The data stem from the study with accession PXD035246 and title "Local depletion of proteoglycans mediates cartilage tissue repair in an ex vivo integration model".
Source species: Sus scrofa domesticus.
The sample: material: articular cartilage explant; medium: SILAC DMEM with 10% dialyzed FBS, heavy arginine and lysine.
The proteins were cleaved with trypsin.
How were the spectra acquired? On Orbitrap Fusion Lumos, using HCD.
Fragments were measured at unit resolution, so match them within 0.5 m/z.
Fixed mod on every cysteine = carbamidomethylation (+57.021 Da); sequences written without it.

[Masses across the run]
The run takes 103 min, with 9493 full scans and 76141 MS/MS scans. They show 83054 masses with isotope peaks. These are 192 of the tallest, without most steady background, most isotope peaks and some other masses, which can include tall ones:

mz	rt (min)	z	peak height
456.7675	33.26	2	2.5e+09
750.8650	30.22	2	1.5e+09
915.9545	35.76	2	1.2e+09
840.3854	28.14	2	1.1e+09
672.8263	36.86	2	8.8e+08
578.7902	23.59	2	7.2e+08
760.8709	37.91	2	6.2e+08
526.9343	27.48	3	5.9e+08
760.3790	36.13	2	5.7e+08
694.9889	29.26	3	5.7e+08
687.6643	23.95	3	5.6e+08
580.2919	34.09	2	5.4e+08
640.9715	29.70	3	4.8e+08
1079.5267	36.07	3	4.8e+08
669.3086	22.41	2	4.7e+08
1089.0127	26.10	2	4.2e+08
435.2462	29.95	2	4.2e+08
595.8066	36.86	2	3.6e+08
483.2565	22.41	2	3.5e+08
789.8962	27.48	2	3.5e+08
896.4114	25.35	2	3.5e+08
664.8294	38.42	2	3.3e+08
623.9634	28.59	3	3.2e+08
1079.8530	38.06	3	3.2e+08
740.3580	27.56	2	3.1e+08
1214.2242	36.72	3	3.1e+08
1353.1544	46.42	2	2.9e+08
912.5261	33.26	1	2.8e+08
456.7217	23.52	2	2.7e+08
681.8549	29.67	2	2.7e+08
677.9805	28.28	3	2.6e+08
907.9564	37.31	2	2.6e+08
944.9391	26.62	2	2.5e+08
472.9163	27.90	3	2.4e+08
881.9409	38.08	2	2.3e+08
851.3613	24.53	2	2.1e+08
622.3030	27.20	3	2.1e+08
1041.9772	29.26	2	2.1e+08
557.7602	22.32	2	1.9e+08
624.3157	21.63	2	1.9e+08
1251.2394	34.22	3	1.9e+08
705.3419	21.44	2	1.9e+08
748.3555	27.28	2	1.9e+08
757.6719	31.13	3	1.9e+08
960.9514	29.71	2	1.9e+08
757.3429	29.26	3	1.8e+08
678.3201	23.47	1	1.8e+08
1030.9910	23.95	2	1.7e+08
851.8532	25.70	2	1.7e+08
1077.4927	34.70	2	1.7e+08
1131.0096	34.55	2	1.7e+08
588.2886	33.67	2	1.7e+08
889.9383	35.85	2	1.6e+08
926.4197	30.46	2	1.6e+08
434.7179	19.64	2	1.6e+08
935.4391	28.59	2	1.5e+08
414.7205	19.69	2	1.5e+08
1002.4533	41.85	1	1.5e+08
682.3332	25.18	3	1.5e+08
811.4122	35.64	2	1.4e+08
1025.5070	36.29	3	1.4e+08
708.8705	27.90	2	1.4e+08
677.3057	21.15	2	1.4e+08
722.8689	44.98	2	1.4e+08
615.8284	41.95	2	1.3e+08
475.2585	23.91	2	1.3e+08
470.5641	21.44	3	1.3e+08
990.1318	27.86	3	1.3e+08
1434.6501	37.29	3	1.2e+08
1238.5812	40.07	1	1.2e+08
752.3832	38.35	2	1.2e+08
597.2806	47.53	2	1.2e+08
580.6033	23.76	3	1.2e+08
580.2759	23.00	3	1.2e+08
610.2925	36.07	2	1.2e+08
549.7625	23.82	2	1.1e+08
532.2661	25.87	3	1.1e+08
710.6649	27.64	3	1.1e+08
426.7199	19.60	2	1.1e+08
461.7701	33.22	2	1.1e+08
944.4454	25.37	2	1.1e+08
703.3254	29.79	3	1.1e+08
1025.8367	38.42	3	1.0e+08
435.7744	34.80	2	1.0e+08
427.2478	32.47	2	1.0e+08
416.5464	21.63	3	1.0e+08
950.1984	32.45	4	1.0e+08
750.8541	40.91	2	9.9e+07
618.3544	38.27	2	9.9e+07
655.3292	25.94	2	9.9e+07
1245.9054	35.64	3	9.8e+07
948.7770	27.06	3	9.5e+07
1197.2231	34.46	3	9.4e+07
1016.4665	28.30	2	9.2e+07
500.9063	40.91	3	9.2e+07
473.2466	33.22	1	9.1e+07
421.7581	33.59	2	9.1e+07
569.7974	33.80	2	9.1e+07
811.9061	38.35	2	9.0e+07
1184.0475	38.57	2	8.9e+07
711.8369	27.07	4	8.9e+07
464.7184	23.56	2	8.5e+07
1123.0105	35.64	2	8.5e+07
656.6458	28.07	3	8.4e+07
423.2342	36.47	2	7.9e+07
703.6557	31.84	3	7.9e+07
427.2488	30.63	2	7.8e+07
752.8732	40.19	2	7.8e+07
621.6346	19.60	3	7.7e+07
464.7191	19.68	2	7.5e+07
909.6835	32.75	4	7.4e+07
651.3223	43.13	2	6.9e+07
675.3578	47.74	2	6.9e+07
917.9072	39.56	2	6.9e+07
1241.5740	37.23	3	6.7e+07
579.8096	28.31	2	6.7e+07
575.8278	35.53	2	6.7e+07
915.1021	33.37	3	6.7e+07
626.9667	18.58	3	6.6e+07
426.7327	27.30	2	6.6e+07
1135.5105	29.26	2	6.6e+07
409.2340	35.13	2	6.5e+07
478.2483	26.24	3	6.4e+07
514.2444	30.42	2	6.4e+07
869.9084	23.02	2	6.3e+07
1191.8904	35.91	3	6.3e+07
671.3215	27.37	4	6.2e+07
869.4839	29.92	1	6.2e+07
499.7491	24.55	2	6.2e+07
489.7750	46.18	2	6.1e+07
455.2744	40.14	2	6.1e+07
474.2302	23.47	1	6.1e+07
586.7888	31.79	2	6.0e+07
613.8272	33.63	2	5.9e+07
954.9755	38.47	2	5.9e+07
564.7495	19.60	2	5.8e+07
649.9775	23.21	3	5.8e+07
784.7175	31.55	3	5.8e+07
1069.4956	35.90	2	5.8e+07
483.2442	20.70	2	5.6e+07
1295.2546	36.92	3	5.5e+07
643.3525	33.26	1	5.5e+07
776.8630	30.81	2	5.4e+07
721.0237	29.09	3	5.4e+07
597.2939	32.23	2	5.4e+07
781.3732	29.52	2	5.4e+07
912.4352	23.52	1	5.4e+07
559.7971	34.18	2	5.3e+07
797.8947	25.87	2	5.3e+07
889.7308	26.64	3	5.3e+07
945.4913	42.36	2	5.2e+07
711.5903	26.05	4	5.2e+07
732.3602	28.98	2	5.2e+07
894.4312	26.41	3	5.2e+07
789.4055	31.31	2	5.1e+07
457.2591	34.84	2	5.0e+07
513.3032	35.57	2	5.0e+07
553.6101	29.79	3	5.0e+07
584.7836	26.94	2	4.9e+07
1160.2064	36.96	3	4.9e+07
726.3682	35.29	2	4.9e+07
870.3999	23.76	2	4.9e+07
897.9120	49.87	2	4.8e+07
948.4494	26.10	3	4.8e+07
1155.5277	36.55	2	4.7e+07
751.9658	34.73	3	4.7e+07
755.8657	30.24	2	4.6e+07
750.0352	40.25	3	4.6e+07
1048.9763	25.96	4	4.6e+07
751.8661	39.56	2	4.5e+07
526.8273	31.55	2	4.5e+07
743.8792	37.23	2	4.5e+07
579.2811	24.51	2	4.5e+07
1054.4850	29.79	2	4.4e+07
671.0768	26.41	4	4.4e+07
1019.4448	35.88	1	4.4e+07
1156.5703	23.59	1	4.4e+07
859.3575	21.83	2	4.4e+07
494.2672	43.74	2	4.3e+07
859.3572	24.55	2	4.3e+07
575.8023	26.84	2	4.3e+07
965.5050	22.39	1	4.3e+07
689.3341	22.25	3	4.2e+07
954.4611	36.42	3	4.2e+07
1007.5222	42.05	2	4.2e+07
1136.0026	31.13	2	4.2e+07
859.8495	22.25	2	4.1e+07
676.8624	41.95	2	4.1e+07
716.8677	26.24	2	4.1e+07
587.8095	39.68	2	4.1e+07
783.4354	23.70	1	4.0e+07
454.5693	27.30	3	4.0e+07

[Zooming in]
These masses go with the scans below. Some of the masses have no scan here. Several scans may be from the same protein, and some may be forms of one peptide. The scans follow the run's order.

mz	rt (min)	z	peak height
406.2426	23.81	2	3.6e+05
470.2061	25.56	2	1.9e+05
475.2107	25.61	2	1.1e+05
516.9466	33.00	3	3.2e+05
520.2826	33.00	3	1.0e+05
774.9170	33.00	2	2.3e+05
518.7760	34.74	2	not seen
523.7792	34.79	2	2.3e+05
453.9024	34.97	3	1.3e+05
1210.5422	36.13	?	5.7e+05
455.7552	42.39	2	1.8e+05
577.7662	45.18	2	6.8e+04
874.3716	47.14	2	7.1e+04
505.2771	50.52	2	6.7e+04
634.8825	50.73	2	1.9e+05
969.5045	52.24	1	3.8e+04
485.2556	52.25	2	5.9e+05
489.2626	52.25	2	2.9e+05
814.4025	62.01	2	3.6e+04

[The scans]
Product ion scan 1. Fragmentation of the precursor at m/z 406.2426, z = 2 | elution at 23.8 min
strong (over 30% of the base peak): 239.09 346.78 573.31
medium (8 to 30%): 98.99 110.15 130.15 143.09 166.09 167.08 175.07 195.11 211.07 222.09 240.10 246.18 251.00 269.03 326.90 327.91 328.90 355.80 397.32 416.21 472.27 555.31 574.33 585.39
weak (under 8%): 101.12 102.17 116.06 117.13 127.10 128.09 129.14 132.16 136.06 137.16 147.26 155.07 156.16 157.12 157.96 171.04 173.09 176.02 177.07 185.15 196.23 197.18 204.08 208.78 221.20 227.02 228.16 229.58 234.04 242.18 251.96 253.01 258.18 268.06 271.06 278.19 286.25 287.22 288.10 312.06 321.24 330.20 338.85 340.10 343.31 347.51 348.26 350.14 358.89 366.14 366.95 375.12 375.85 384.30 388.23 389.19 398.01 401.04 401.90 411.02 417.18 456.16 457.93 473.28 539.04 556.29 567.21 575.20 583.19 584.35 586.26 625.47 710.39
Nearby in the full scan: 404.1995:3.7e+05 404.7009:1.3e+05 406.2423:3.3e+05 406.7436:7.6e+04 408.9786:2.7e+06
Best candidate: THTALLR
Probability correct: 0.99
Lower-ranked matches: nothing close
Protein: Thrombospondin-3 (THBS3, A0A287AK31)
Ions assigned: y1 +R (175.07); y2 +L (288.10); y4 +AL (472.27); y5 +T (573.31); y6 +H (710.39); y6^2+ (355.80); b2 +TH (239.09); b3 +T (340.10); y5-18 (555.31); y6-18^2+ (346.78); a2 (211.07); p-18^2+ (397.32); immonium H (110.15); y4 iso1 (473.28); y5 iso1 (574.33)

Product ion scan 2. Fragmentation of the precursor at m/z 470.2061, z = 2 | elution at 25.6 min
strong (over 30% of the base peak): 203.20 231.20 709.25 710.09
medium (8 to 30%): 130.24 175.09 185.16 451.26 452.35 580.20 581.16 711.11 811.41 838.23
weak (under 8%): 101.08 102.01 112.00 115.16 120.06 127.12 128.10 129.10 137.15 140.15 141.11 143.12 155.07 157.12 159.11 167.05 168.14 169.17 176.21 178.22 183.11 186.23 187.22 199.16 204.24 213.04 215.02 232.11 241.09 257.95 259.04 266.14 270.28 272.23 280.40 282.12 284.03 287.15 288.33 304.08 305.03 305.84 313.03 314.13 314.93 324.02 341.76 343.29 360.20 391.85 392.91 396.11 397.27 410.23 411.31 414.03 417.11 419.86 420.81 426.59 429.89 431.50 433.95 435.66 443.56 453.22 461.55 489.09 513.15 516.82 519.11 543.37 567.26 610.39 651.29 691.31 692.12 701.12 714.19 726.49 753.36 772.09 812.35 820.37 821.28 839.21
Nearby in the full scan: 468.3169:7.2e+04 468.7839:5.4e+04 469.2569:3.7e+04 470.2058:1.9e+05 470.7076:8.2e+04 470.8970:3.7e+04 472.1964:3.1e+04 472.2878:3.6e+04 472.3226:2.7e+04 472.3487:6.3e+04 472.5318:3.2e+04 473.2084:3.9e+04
Best candidate: TEEEFER
Probability correct: 0.99
Lower-ranked matches: nothing close
Protein: Protein disulfide-isomerase (A0A4X1VB26)
Ions assigned: y1 +R (175.09); y2 +E (304.08); y3 +F (451.26); y4 +E (580.20); y5 +E (709.25); y6 +E (838.23); b2 +TE (231.20); b3 +E (360.20); b4 +E (489.09); y5-18 (691.31); b2-18 (213.04); a2 (203.20); immonium F (120.06); y4 iso1 (581.16); y5 iso1 (710.09); y6 iso1 (839.21)

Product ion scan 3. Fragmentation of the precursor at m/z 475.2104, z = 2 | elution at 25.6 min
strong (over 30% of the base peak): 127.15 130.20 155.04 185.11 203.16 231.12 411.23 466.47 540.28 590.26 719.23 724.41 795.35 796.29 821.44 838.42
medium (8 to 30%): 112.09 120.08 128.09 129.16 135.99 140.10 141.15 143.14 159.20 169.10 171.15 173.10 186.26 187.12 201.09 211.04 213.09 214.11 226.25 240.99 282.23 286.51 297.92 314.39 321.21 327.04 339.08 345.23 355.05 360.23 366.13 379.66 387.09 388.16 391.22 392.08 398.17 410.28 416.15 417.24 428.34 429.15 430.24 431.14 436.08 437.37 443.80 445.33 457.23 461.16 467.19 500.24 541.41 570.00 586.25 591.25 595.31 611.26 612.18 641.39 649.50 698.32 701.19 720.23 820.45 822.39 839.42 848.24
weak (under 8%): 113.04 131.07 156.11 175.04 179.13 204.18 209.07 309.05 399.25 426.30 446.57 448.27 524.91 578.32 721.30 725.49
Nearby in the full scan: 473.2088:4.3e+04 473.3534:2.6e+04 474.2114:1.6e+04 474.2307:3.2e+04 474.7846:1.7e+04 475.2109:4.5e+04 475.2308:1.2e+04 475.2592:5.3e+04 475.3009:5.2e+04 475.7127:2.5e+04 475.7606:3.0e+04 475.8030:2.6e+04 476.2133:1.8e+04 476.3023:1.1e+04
Relative to scan 2, this peptide measures about 10.01 Da heavier. The peaks in common include that scan's b2. Shifted by that mass: that scan's y1 to 185.11, y3 to 461.16, y4 to 590.26, y5 to 719.23, y6 to 848.24.
Best candidate: TEEEFER(+10)
Probability correct: 0.99
Lower-ranked matches: nothing close
Protein: Protein disulfide-isomerase (A0A4X1VB26)
Ions assigned: y1 +R(+10) (185.11); y3 +FE (461.16); y4 +E (590.26); y5 +E (719.23); y6 +E (848.24); b2 +TE (231.12); b2-18 (213.09); a2 (203.16); b3 or y5^2+ (360.23); p-18^2+ (466.47); immonium F (120.08); y4 iso1 (591.25); y5 iso1 (720.23)

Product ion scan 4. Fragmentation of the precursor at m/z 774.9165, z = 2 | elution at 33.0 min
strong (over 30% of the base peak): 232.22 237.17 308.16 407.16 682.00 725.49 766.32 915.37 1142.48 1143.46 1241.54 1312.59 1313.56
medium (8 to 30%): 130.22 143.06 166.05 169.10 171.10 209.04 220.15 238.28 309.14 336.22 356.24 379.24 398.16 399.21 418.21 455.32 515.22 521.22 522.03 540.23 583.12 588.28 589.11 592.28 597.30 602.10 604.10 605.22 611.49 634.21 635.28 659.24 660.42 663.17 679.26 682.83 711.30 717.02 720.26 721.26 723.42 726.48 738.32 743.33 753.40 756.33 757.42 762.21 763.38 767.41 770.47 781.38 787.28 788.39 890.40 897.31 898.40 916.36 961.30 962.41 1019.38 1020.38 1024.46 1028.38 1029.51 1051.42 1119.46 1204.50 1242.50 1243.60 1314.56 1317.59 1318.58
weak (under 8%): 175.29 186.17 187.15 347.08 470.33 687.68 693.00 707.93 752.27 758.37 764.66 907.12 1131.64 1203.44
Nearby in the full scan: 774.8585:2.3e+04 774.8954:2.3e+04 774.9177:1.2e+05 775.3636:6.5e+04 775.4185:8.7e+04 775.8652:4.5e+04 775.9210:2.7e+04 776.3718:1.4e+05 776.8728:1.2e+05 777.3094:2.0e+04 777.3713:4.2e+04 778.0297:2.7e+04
Best candidate: VHAVNLQQAGLADGR
Probability correct: 0.99
Lower-ranked matches: nothing close
Protein: Thrombospondin-3 (THBS3, A0A287AK31)
Ions assigned: y2 +GR (232.22); y3 +D (347.08); y4 +A (418.21); y6 +GL (588.28); y7 +A (659.24); y8 +Q (787.28); y9 +Q (915.37); y10 +L (1028.38); y11 +N (1142.48); y12 +V (1241.54); y13 +A (1312.59); y14^2+ +H (725.49); b2 +VH (237.17); b3 +A (308.16); b4 +V (407.16); b5 +N (521.22); b6 +L (634.21); b8 +QQ (890.40); b11 +AGL (1131.64); b13 +AD (1317.59); b14^2+ +G (687.68); y9-18 (897.31); a2 (209.04); a4 (379.24); y6 iso1 (589.11); b6 iso1 (635.28); y7 iso1 (660.42); y8 iso1 (788.39); y9 iso1 (916.36); y10 iso1 (1029.51); y11 iso1 (1143.46); y12 iso1 (1242.50); y13 iso1 (1313.56); b13 iso1 (1318.58)

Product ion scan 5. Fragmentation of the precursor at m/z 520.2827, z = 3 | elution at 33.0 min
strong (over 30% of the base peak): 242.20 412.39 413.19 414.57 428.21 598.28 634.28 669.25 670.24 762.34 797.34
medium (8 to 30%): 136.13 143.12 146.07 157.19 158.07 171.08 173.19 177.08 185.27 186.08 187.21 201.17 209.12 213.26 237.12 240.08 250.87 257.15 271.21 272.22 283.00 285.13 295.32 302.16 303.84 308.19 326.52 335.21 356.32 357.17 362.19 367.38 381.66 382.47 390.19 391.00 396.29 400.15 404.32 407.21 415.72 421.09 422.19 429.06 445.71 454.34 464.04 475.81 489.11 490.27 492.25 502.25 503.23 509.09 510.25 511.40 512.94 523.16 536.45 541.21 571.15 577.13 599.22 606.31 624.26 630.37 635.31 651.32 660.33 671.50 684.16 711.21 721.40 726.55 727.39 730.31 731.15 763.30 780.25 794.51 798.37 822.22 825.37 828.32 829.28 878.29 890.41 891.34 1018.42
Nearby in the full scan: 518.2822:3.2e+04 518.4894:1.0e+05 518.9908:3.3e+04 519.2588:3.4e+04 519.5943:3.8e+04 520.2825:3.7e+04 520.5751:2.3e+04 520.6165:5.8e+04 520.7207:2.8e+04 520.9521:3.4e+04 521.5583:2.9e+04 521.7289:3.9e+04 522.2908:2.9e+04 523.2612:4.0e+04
Against scan 4, the neutral mass is about 10.01 Da heavier. The peaks in common include that scan's b2, b3, b4, b6 and b8. Moved by the same mass: scan 4's y2 to 242.20, y3 to 357.17, y4 to 428.21, y6 to 598.28, y7 to 669.25.
Best candidate: VHAVNLQQAGLADGR(+10)
Probability correct: 0.99
Lower-ranked matches: nothing close
Protein: Thrombospondin-3 (THBS3, A0A287AK31)
Ions assigned: y1 +R(+10) (185.27); y2 +G (242.20); y3 +D (357.17); y4 +A (428.21); y5 +L (541.21); y6 +G (598.28); y7 +A (669.25); y7^2+ (335.21); y8 +Q (797.34); y14^2+ (730.31); b2 +VH (237.12); b3 +A (308.19); b4 +V (407.21); b6 +NL (634.28); b7 +Q (762.34); b7^2+ (381.66); b8 +Q (890.41); b8^2+ (445.71); b10 +AG (1018.42); a2 (209.12); y4 iso1 (429.06); y6 iso1 (599.22); b6 iso1 (635.31); y7 iso1 (670.24); b7 iso1 (763.30); y8 iso1 (798.37)

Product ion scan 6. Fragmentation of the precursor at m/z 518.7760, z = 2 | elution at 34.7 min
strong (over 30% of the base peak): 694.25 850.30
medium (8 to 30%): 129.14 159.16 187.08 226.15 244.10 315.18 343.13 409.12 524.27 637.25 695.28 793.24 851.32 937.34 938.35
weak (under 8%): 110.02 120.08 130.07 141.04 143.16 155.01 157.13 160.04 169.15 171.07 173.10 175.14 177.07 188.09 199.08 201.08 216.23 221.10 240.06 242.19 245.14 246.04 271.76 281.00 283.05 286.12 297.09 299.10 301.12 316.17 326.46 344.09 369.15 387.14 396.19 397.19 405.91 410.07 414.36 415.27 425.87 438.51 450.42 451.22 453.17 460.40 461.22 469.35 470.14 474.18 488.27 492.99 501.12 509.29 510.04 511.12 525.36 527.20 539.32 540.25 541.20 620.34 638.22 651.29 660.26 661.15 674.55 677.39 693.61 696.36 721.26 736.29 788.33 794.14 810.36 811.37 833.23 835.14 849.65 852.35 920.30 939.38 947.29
Best candidate: VSGVGIDYAR
Probability correct: 0.99
Lower-ranked matches: nothing close
Protein: Thrombospondin-3 (THBS3, A0A287AK31)
Ions assigned: y1 +R (175.14); y3 +YA (409.12); y4 +D (524.27); y5 +I (637.25); y6 +G (694.25); y7 +V (793.24); y8 +G (850.30); y9 +S (937.34); b2 +VS (187.08); b3 +G (244.10); b4 +V (343.13); y1-18 (157.13); b2-18 (169.15); b3-18 (226.15); a2 (159.16); a4 (315.18); y3 iso1 (410.07); y4 iso1 (525.36); y5 iso1 (638.22); y6 iso1 (695.28); y7 iso1 (794.14); y8 iso1 (851.32); y9 iso1 (938.35)

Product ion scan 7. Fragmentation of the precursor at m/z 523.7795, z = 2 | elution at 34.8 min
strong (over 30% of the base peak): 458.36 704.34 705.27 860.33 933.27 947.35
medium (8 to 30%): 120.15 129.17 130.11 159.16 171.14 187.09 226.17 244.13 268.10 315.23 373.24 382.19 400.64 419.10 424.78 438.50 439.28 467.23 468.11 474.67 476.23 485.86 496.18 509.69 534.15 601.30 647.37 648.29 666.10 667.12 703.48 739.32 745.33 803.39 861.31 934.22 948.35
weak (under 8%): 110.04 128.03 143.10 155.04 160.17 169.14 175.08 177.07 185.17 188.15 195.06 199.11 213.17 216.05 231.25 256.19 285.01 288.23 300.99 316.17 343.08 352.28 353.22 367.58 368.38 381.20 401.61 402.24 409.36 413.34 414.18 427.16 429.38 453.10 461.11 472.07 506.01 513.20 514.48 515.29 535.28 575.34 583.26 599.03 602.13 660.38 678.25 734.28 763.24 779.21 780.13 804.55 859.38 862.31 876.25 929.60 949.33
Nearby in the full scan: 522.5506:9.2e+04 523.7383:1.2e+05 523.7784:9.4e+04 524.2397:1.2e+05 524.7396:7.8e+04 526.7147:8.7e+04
Relative to scan 6, this peptide measures about 10.01 Da heavier. Shared peaks include that scan's b2, b3 and b4. Moved by the same mass: scan 6's y1 to 185.17, y3 to 419.10, y4 to 534.15, y5 to 647.37, y6 to 704.34.
Best candidate: VSGVGIDYAR(+10)
Probability correct: 0.99
Lower-ranked matches: nothing close
Protein: Thrombospondin-3 (THBS3, A0A287AK31)
Ions assigned: y1 +R(+10) (185.17); y2 +A (256.19); y3 +Y (419.10); y4 +D (534.15); y5 +I (647.37); y6 +G (704.34); y7 +V (803.39); y8 +G (860.33); y9 +S (947.35); b2 +VS (187.09); b3 +G (244.13); b4 +V (343.08); b6 +GI (513.20); b2-18 (169.14); b3-18 (226.17); b5-18 (382.19); a2 (159.16); a3 (216.05); a4 or y5-18^2+ (315.23); y4 iso1 (535.28); y6 iso1 (705.27); y7 iso1 (804.55); y8 iso1 (861.31); y9 iso1 (948.35)

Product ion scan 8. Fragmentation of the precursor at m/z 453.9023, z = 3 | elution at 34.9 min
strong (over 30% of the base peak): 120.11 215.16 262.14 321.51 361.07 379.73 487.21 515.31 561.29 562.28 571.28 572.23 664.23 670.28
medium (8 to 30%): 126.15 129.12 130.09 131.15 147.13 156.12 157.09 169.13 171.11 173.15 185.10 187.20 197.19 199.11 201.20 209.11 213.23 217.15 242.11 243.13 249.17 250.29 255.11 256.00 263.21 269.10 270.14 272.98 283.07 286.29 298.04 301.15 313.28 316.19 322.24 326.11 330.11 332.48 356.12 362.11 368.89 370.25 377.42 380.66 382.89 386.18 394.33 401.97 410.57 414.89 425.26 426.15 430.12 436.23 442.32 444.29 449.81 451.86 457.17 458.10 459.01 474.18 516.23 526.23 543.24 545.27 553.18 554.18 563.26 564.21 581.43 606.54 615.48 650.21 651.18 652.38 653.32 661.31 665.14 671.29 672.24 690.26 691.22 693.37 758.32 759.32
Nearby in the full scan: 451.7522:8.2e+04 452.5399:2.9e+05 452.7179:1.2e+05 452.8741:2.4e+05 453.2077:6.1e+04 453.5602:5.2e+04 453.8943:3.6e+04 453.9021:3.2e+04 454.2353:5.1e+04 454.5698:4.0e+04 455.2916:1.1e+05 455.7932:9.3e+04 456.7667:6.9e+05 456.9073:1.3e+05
Best candidate: FAHTNVESLVDK
Probability correct: 0.99
Lower-ranked matches: nothing close
Protein: Protein disulfide-isomerase (A0A4X1VB26)
Ions assigned: y1 +K (147.13); y2 +D (262.14); y3 +V (361.07); y4 +L (474.18); y5 +S (561.29); y6 +E (690.26); b3 +FAH (356.12); b4 +T (457.17); b6 +NV (670.28); y1-18 (129.12); b5-18 (553.18); y5-18 or a5 (543.24); y10^2+ or b5 (571.28); immonium F (120.11); y3 iso1 (362.11); y5 iso1 (562.28); b6 iso1 (671.29)

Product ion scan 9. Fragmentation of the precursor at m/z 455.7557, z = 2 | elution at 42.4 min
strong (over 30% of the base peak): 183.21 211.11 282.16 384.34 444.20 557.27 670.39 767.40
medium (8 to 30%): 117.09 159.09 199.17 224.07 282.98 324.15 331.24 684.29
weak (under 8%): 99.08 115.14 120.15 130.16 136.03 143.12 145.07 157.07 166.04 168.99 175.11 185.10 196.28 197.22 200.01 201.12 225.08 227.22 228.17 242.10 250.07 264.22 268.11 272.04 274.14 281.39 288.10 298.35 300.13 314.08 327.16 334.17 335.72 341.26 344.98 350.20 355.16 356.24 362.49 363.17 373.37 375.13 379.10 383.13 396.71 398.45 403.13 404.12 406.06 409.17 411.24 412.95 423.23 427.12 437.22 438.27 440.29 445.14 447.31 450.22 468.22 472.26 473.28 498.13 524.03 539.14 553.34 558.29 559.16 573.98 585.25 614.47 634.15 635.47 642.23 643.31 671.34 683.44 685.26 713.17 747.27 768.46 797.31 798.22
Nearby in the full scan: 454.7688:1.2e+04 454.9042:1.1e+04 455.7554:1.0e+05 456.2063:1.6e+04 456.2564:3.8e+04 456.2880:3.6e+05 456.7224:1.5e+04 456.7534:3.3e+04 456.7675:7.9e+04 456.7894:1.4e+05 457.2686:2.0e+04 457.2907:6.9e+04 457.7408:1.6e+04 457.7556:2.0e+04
Best candidate: LLWTDPR(+10)
Probability correct: 0.65
Lower-ranked matches: something unlisted (0.35)
Protein: Thrombospondin-3 (THBS3, A0A287AK31), if the peptide is right
Ions assigned: y1 +R(+10) (185.10); y2 +P (282.16); y4 +TD (498.13); y5 +W (684.29); b2 +LL (227.22); y2-18 (264.22); a2 (199.17); immonium W (159.09); y5 iso1 (685.26)

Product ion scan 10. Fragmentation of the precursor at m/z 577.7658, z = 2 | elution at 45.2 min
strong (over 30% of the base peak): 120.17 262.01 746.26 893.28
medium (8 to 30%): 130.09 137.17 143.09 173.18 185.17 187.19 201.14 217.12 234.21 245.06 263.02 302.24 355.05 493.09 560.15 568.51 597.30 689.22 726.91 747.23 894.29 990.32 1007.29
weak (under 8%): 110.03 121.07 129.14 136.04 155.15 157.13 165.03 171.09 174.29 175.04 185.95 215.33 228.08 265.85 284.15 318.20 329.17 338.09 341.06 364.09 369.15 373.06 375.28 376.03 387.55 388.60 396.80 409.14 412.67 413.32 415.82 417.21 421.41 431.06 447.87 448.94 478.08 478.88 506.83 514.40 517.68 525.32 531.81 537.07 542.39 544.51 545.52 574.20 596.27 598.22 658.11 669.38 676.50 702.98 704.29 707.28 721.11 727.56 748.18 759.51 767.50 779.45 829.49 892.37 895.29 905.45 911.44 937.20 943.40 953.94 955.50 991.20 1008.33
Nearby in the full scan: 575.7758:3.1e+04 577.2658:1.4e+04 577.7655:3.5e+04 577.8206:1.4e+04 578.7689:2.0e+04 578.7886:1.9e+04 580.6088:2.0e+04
Best candidate: FNFGEEEFK(+8)
Probability correct: 0.99
Lower-ranked matches: nothing close
Protein: ATP-dependent RNA helicase (DDX1, A0A8W4FQC1)
Ions assigned: y1 +K(+8) (155.15); y2 +F (302.24); y3 +E (431.06); y4 +E (560.15); y5 +E (689.22); y6 +G (746.26); y7 +F (893.28); y8 +N (1007.29); b2 +FN (262.01); b3 +F (409.14); y8-17 (990.32); b2-17 (245.06); p-18^2+ (568.51); y6 iso1 (747.23); y7 iso1 (894.29); y8-17 iso1 (991.20); y8 iso1 (1008.33)

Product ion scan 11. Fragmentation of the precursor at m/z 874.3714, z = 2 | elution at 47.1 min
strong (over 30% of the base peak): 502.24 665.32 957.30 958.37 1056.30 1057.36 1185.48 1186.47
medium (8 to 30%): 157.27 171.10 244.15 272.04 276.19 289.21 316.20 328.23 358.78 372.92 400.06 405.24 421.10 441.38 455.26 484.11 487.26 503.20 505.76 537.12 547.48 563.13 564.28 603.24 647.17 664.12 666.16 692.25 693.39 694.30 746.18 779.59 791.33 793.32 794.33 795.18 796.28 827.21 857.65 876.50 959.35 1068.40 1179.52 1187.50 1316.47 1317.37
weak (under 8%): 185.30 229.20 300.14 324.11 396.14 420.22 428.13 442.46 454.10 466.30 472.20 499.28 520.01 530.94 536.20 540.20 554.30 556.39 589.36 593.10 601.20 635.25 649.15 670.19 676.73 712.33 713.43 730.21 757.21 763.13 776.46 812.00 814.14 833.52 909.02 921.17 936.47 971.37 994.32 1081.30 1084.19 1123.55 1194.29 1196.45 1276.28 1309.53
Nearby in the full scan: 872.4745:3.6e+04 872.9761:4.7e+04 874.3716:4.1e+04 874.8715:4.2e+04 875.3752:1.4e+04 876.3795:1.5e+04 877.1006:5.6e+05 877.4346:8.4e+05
Best candidate: GVDCMEVYEYPGYR(+10)
Probability correct: 0.99
Lower-ranked matches: nothing close
Protein: Thrombospondin-3 (THBS3, A0A287AK31)
Ions assigned: y3 +GYR(+10) (405.24); y4 +P (502.24); y5 +Y (665.32); y6 +E (794.33); y7 +Y (957.30); y8 +V (1056.30); y9 +E (1185.48); y10 +M (1316.47); b3 +GVD (272.04); b5 +CM (563.13); b6 +E (692.25); b7 +V (791.33); y4-18 (484.11); y5-18 (647.17); a3 (244.15); a6 (664.12); y4 iso1 (503.20); y5 iso1 (666.16); y7 iso1 (958.37); y8 iso1 (1057.36); y9 iso1 (1186.47); y10 iso1 (1317.37)

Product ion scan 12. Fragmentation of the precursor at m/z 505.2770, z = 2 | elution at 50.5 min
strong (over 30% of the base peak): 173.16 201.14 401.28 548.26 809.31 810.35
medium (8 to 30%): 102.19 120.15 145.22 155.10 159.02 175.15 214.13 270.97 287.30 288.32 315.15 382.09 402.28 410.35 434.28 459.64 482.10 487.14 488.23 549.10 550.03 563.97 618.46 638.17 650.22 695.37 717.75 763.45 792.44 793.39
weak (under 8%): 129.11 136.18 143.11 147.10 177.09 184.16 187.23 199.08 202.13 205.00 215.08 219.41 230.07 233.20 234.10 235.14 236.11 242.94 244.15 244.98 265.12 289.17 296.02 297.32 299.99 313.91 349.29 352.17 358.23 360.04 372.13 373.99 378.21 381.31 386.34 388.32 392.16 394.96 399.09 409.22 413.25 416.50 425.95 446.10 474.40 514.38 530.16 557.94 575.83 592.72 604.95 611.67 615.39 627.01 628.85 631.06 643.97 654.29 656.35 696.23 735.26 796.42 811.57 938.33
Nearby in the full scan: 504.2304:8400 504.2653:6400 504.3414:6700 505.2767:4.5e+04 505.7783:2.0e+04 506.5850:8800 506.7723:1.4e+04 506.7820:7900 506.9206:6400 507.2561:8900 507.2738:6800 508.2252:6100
Best candidate: AENFFILR
Probability correct: 0.99
Lower-ranked matches: nothing close
Protein: Actin-related protein 2/3 complex subunit 4 (ARPC4, A0A8D0TF53)
Ions assigned: y1 +R (175.15); y2 +L (288.32); y3 +I (401.28); y4 +F (548.26); y5 +F (695.37); y6 +N (809.31); b2 +AE (201.14); b3 +N (315.15); y6-17 (792.44); a2 (173.16); a3 (287.30); immonium F (120.15); y3 iso1 (402.28); y4 iso1 (549.10); y5 iso1 (696.23); y6-17 iso1 (793.39); y6 iso1 (810.35)

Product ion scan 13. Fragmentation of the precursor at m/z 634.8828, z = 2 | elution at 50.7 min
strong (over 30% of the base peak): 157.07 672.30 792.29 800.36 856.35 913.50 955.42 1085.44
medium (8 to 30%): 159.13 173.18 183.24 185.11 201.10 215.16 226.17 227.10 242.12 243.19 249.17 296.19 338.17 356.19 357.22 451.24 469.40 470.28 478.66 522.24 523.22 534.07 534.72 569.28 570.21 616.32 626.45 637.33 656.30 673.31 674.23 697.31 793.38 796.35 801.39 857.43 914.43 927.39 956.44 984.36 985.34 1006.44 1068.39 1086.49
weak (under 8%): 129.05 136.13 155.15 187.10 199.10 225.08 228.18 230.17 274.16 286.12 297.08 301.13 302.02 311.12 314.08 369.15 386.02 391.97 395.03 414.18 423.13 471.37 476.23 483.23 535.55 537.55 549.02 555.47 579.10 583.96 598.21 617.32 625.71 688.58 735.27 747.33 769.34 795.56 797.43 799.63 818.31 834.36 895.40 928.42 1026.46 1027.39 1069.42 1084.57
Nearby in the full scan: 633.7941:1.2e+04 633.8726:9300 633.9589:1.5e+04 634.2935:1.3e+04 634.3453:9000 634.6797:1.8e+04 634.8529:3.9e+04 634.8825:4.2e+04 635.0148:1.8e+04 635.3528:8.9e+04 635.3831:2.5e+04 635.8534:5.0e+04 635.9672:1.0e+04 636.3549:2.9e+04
Best candidate: ELLLQPVTISR
Probability correct: 0.85
Lower-ranked matches: something unlisted (0.15)
Protein: Actin-related protein 2/3 complex subunit 4 (ARPC4, A0A8D0TF53)
Ions assigned: y4 (476.23); y6 +PV (672.30); y7 +Q (800.36); y8 +L (913.50); b2 +EL (243.19); b3 +L (356.19); y1-18 (157.07); y8-18 (895.40); b2-18 (225.08); b3-18 (338.17); b4-18 (451.24); a2 (215.16); a5 (569.28); y6 iso1 (673.31); y7 iso1 (801.39); y8 iso1 (914.43)

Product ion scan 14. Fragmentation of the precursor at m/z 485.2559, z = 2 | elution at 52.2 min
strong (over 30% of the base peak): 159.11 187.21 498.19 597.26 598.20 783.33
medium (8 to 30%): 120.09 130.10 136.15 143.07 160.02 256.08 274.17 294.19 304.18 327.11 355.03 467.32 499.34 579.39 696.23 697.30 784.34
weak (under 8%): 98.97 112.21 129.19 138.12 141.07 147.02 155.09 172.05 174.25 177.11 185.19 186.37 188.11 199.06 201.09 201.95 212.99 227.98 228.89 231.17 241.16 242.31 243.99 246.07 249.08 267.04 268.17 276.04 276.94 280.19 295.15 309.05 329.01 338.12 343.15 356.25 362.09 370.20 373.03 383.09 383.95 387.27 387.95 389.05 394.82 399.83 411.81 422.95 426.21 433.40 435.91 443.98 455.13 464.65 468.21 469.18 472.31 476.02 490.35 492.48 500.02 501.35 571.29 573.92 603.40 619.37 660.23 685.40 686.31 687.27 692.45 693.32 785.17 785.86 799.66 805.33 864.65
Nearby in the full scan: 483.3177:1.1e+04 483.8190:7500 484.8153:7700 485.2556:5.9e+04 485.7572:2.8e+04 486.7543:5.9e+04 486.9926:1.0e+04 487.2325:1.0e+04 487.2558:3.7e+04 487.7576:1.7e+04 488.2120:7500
Best candidate: DASVVGFFK
Probability correct: 0.99
Lower-ranked matches: nothing close
Protein: Protein disulfide-isomerase (A0A4X1VB26)
Ions assigned: y1 +K (147.02); y2 +F (294.19); y4 +GF (498.19); y5 +V (597.26); y6 +V (696.23); y7 +S (783.33); b2 +DA (187.21); b3 +S (274.17); b4 +V (373.03); b5 +V (472.31); y1-17 (130.10); b3-18 (256.08); b4-18 (355.03); b8-18 (805.33); a2 (159.11); a3 (246.07); immonium F (120.09); y4 iso1 (499.34); y5 iso1 (598.20); y7 iso1 (784.34)

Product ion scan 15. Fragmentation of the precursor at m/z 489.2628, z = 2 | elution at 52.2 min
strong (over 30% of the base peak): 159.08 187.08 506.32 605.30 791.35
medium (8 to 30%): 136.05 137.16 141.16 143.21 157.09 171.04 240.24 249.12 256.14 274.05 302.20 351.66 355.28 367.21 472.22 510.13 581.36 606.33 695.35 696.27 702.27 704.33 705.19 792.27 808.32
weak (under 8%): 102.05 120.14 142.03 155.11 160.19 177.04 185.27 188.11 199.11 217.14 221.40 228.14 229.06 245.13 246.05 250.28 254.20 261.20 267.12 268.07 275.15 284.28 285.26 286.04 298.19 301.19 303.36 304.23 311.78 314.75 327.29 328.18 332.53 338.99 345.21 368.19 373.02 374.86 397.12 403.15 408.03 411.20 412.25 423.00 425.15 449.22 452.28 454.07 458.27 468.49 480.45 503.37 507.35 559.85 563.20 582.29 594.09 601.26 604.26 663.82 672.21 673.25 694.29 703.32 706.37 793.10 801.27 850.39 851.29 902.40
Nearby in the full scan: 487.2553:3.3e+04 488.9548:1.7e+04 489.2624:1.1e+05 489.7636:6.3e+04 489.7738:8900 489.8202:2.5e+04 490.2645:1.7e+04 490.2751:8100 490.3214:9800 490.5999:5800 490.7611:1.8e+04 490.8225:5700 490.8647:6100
Relative to scan 14, this peptide measures about 8.01 Da heavier. The peaks in common include that scan's b2, b3 and b5. Moved by the same mass: scan 14's y1 to 155.11, y2 to 302.20, y4 to 506.32, y5 to 605.30, y6 to 704.33.
Best candidate: DASVVGFFK(+8)
Probability correct: 0.99
Lower-ranked matches: nothing close
Protein: Protein disulfide-isomerase (A0A4X1VB26)
Ions assigned: y1 +K(+8) (155.11); y2 +F (302.20); y3 +F (449.22); y4 +G (506.32); y5 +V (605.30); y6 +V (704.33); y7 +S (791.35); b2 +DA (187.08); b3 +S (274.05); b5 +VV (472.22); b3-18 (256.14); a2 (159.08); immonium F (120.14); y4 iso1 (507.35); y5 iso1 (606.33); y6 iso1 (705.19); y7 iso1 (792.27)

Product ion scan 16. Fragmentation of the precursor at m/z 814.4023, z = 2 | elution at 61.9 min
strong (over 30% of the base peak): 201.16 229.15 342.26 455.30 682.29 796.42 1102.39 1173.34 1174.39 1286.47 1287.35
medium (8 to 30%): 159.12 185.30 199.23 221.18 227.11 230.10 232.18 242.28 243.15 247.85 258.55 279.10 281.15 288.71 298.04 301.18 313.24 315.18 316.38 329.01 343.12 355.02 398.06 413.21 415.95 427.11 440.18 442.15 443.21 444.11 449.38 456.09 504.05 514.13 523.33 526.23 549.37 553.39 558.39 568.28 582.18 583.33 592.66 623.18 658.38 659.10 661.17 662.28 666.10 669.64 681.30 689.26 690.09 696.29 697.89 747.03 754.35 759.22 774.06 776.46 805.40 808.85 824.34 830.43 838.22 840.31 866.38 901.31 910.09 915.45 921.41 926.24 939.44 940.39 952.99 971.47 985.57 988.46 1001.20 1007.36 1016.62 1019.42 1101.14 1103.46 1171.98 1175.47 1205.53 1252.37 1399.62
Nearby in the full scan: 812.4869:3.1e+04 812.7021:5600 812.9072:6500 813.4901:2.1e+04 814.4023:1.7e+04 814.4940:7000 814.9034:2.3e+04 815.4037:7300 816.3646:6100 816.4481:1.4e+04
Best candidate: DLLLAYYDVDYEK(+8)
Probability correct: 0.99
Lower-ranked matches: nothing close
Protein: Protein disulfide-isomerase (A0A4X1VB26)
Ions assigned: y5 (661.17); y6 +D (776.46); y7 +Y (939.44); y8 +Y (1102.39); y9 +A (1173.34); y10 +L (1286.47); y11 +L (1399.62); b2 +DL (229.15); b3 +L (342.26); b4 +L (455.30); b5 +A (526.23); b6 +Y (689.26); a2 (201.16); a4 (427.11); p-18^2+ (805.40); y5 iso1 (662.28); y8 iso1 (1103.46); y9 iso1 (1174.39); y10 iso1 (1287.35)

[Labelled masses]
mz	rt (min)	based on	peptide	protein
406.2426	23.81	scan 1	THTALLR	THBS3
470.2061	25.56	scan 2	TEEEFER	Protein disulfide-isomerase (A0A4X1VB26)
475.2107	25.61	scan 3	TEEEFER(+10)	Protein disulfide-isomerase (A0A4X1VB26)
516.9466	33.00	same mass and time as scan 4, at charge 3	VHAVNLQQAGLADGR	THBS3
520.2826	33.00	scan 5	VHAVNLQQAGLADGR(+10)	THBS3
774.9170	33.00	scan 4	VHAVNLQQAGLADGR	THBS3
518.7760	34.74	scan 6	VSGVGIDYAR	THBS3
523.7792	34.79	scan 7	VSGVGIDYAR(+10)	THBS3
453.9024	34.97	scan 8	FAHTNVESLVDK	Protein disulfide-isomerase (A0A4X1VB26)
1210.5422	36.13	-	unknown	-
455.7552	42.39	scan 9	LLWTDPR(+10) (uncertain)	THBS3, if the peptide is right
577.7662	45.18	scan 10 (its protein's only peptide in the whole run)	FNFGEEEFK(+8)	DDX1 (rests on one peptide)
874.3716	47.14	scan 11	GVDCMEVYEYPGYR(+10)	THBS3
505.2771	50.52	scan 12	AENFFILR	ARPC4
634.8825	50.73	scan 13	ELLLQPVTISR	ARPC4
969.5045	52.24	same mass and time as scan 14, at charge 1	DASVVGFFK	Protein disulfide-isomerase (A0A4X1VB26)
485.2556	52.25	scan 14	DASVVGFFK	Protein disulfide-isomerase (A0A4X1VB26)
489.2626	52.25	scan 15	DASVVGFFK(+8)	Protein disulfide-isomerase (A0A4X1VB26)
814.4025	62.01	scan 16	DLLLAYYDVDYEK(+8)	Protein disulfide-isomerase (A0A4X1VB26)

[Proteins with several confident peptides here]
- Scans 1, 4, 5, 6, 7 and 11: 4 peptides of Thrombospondin-3 (THBS3, A0A287AK31). These scans cover residues 107-128, 286-299 and 353-362 of its 973 residues. Scan 9 may belong here too.
- Scans 2, 3, 8, 14, 15 and 16: 4 peptides of Protein disulfide-isomerase (A0A4X1VB26). These scans cover residues 141-147, 153-161, 184-195 and 259-271 of its 505 residues.
- Scans 12 and 13: 2 peptides of Actin-related protein 2/3 complex subunit 4 (ARPC4, A0A8D0TF53). These scans cover residues 108-118 and 161-168 of its 231 residues.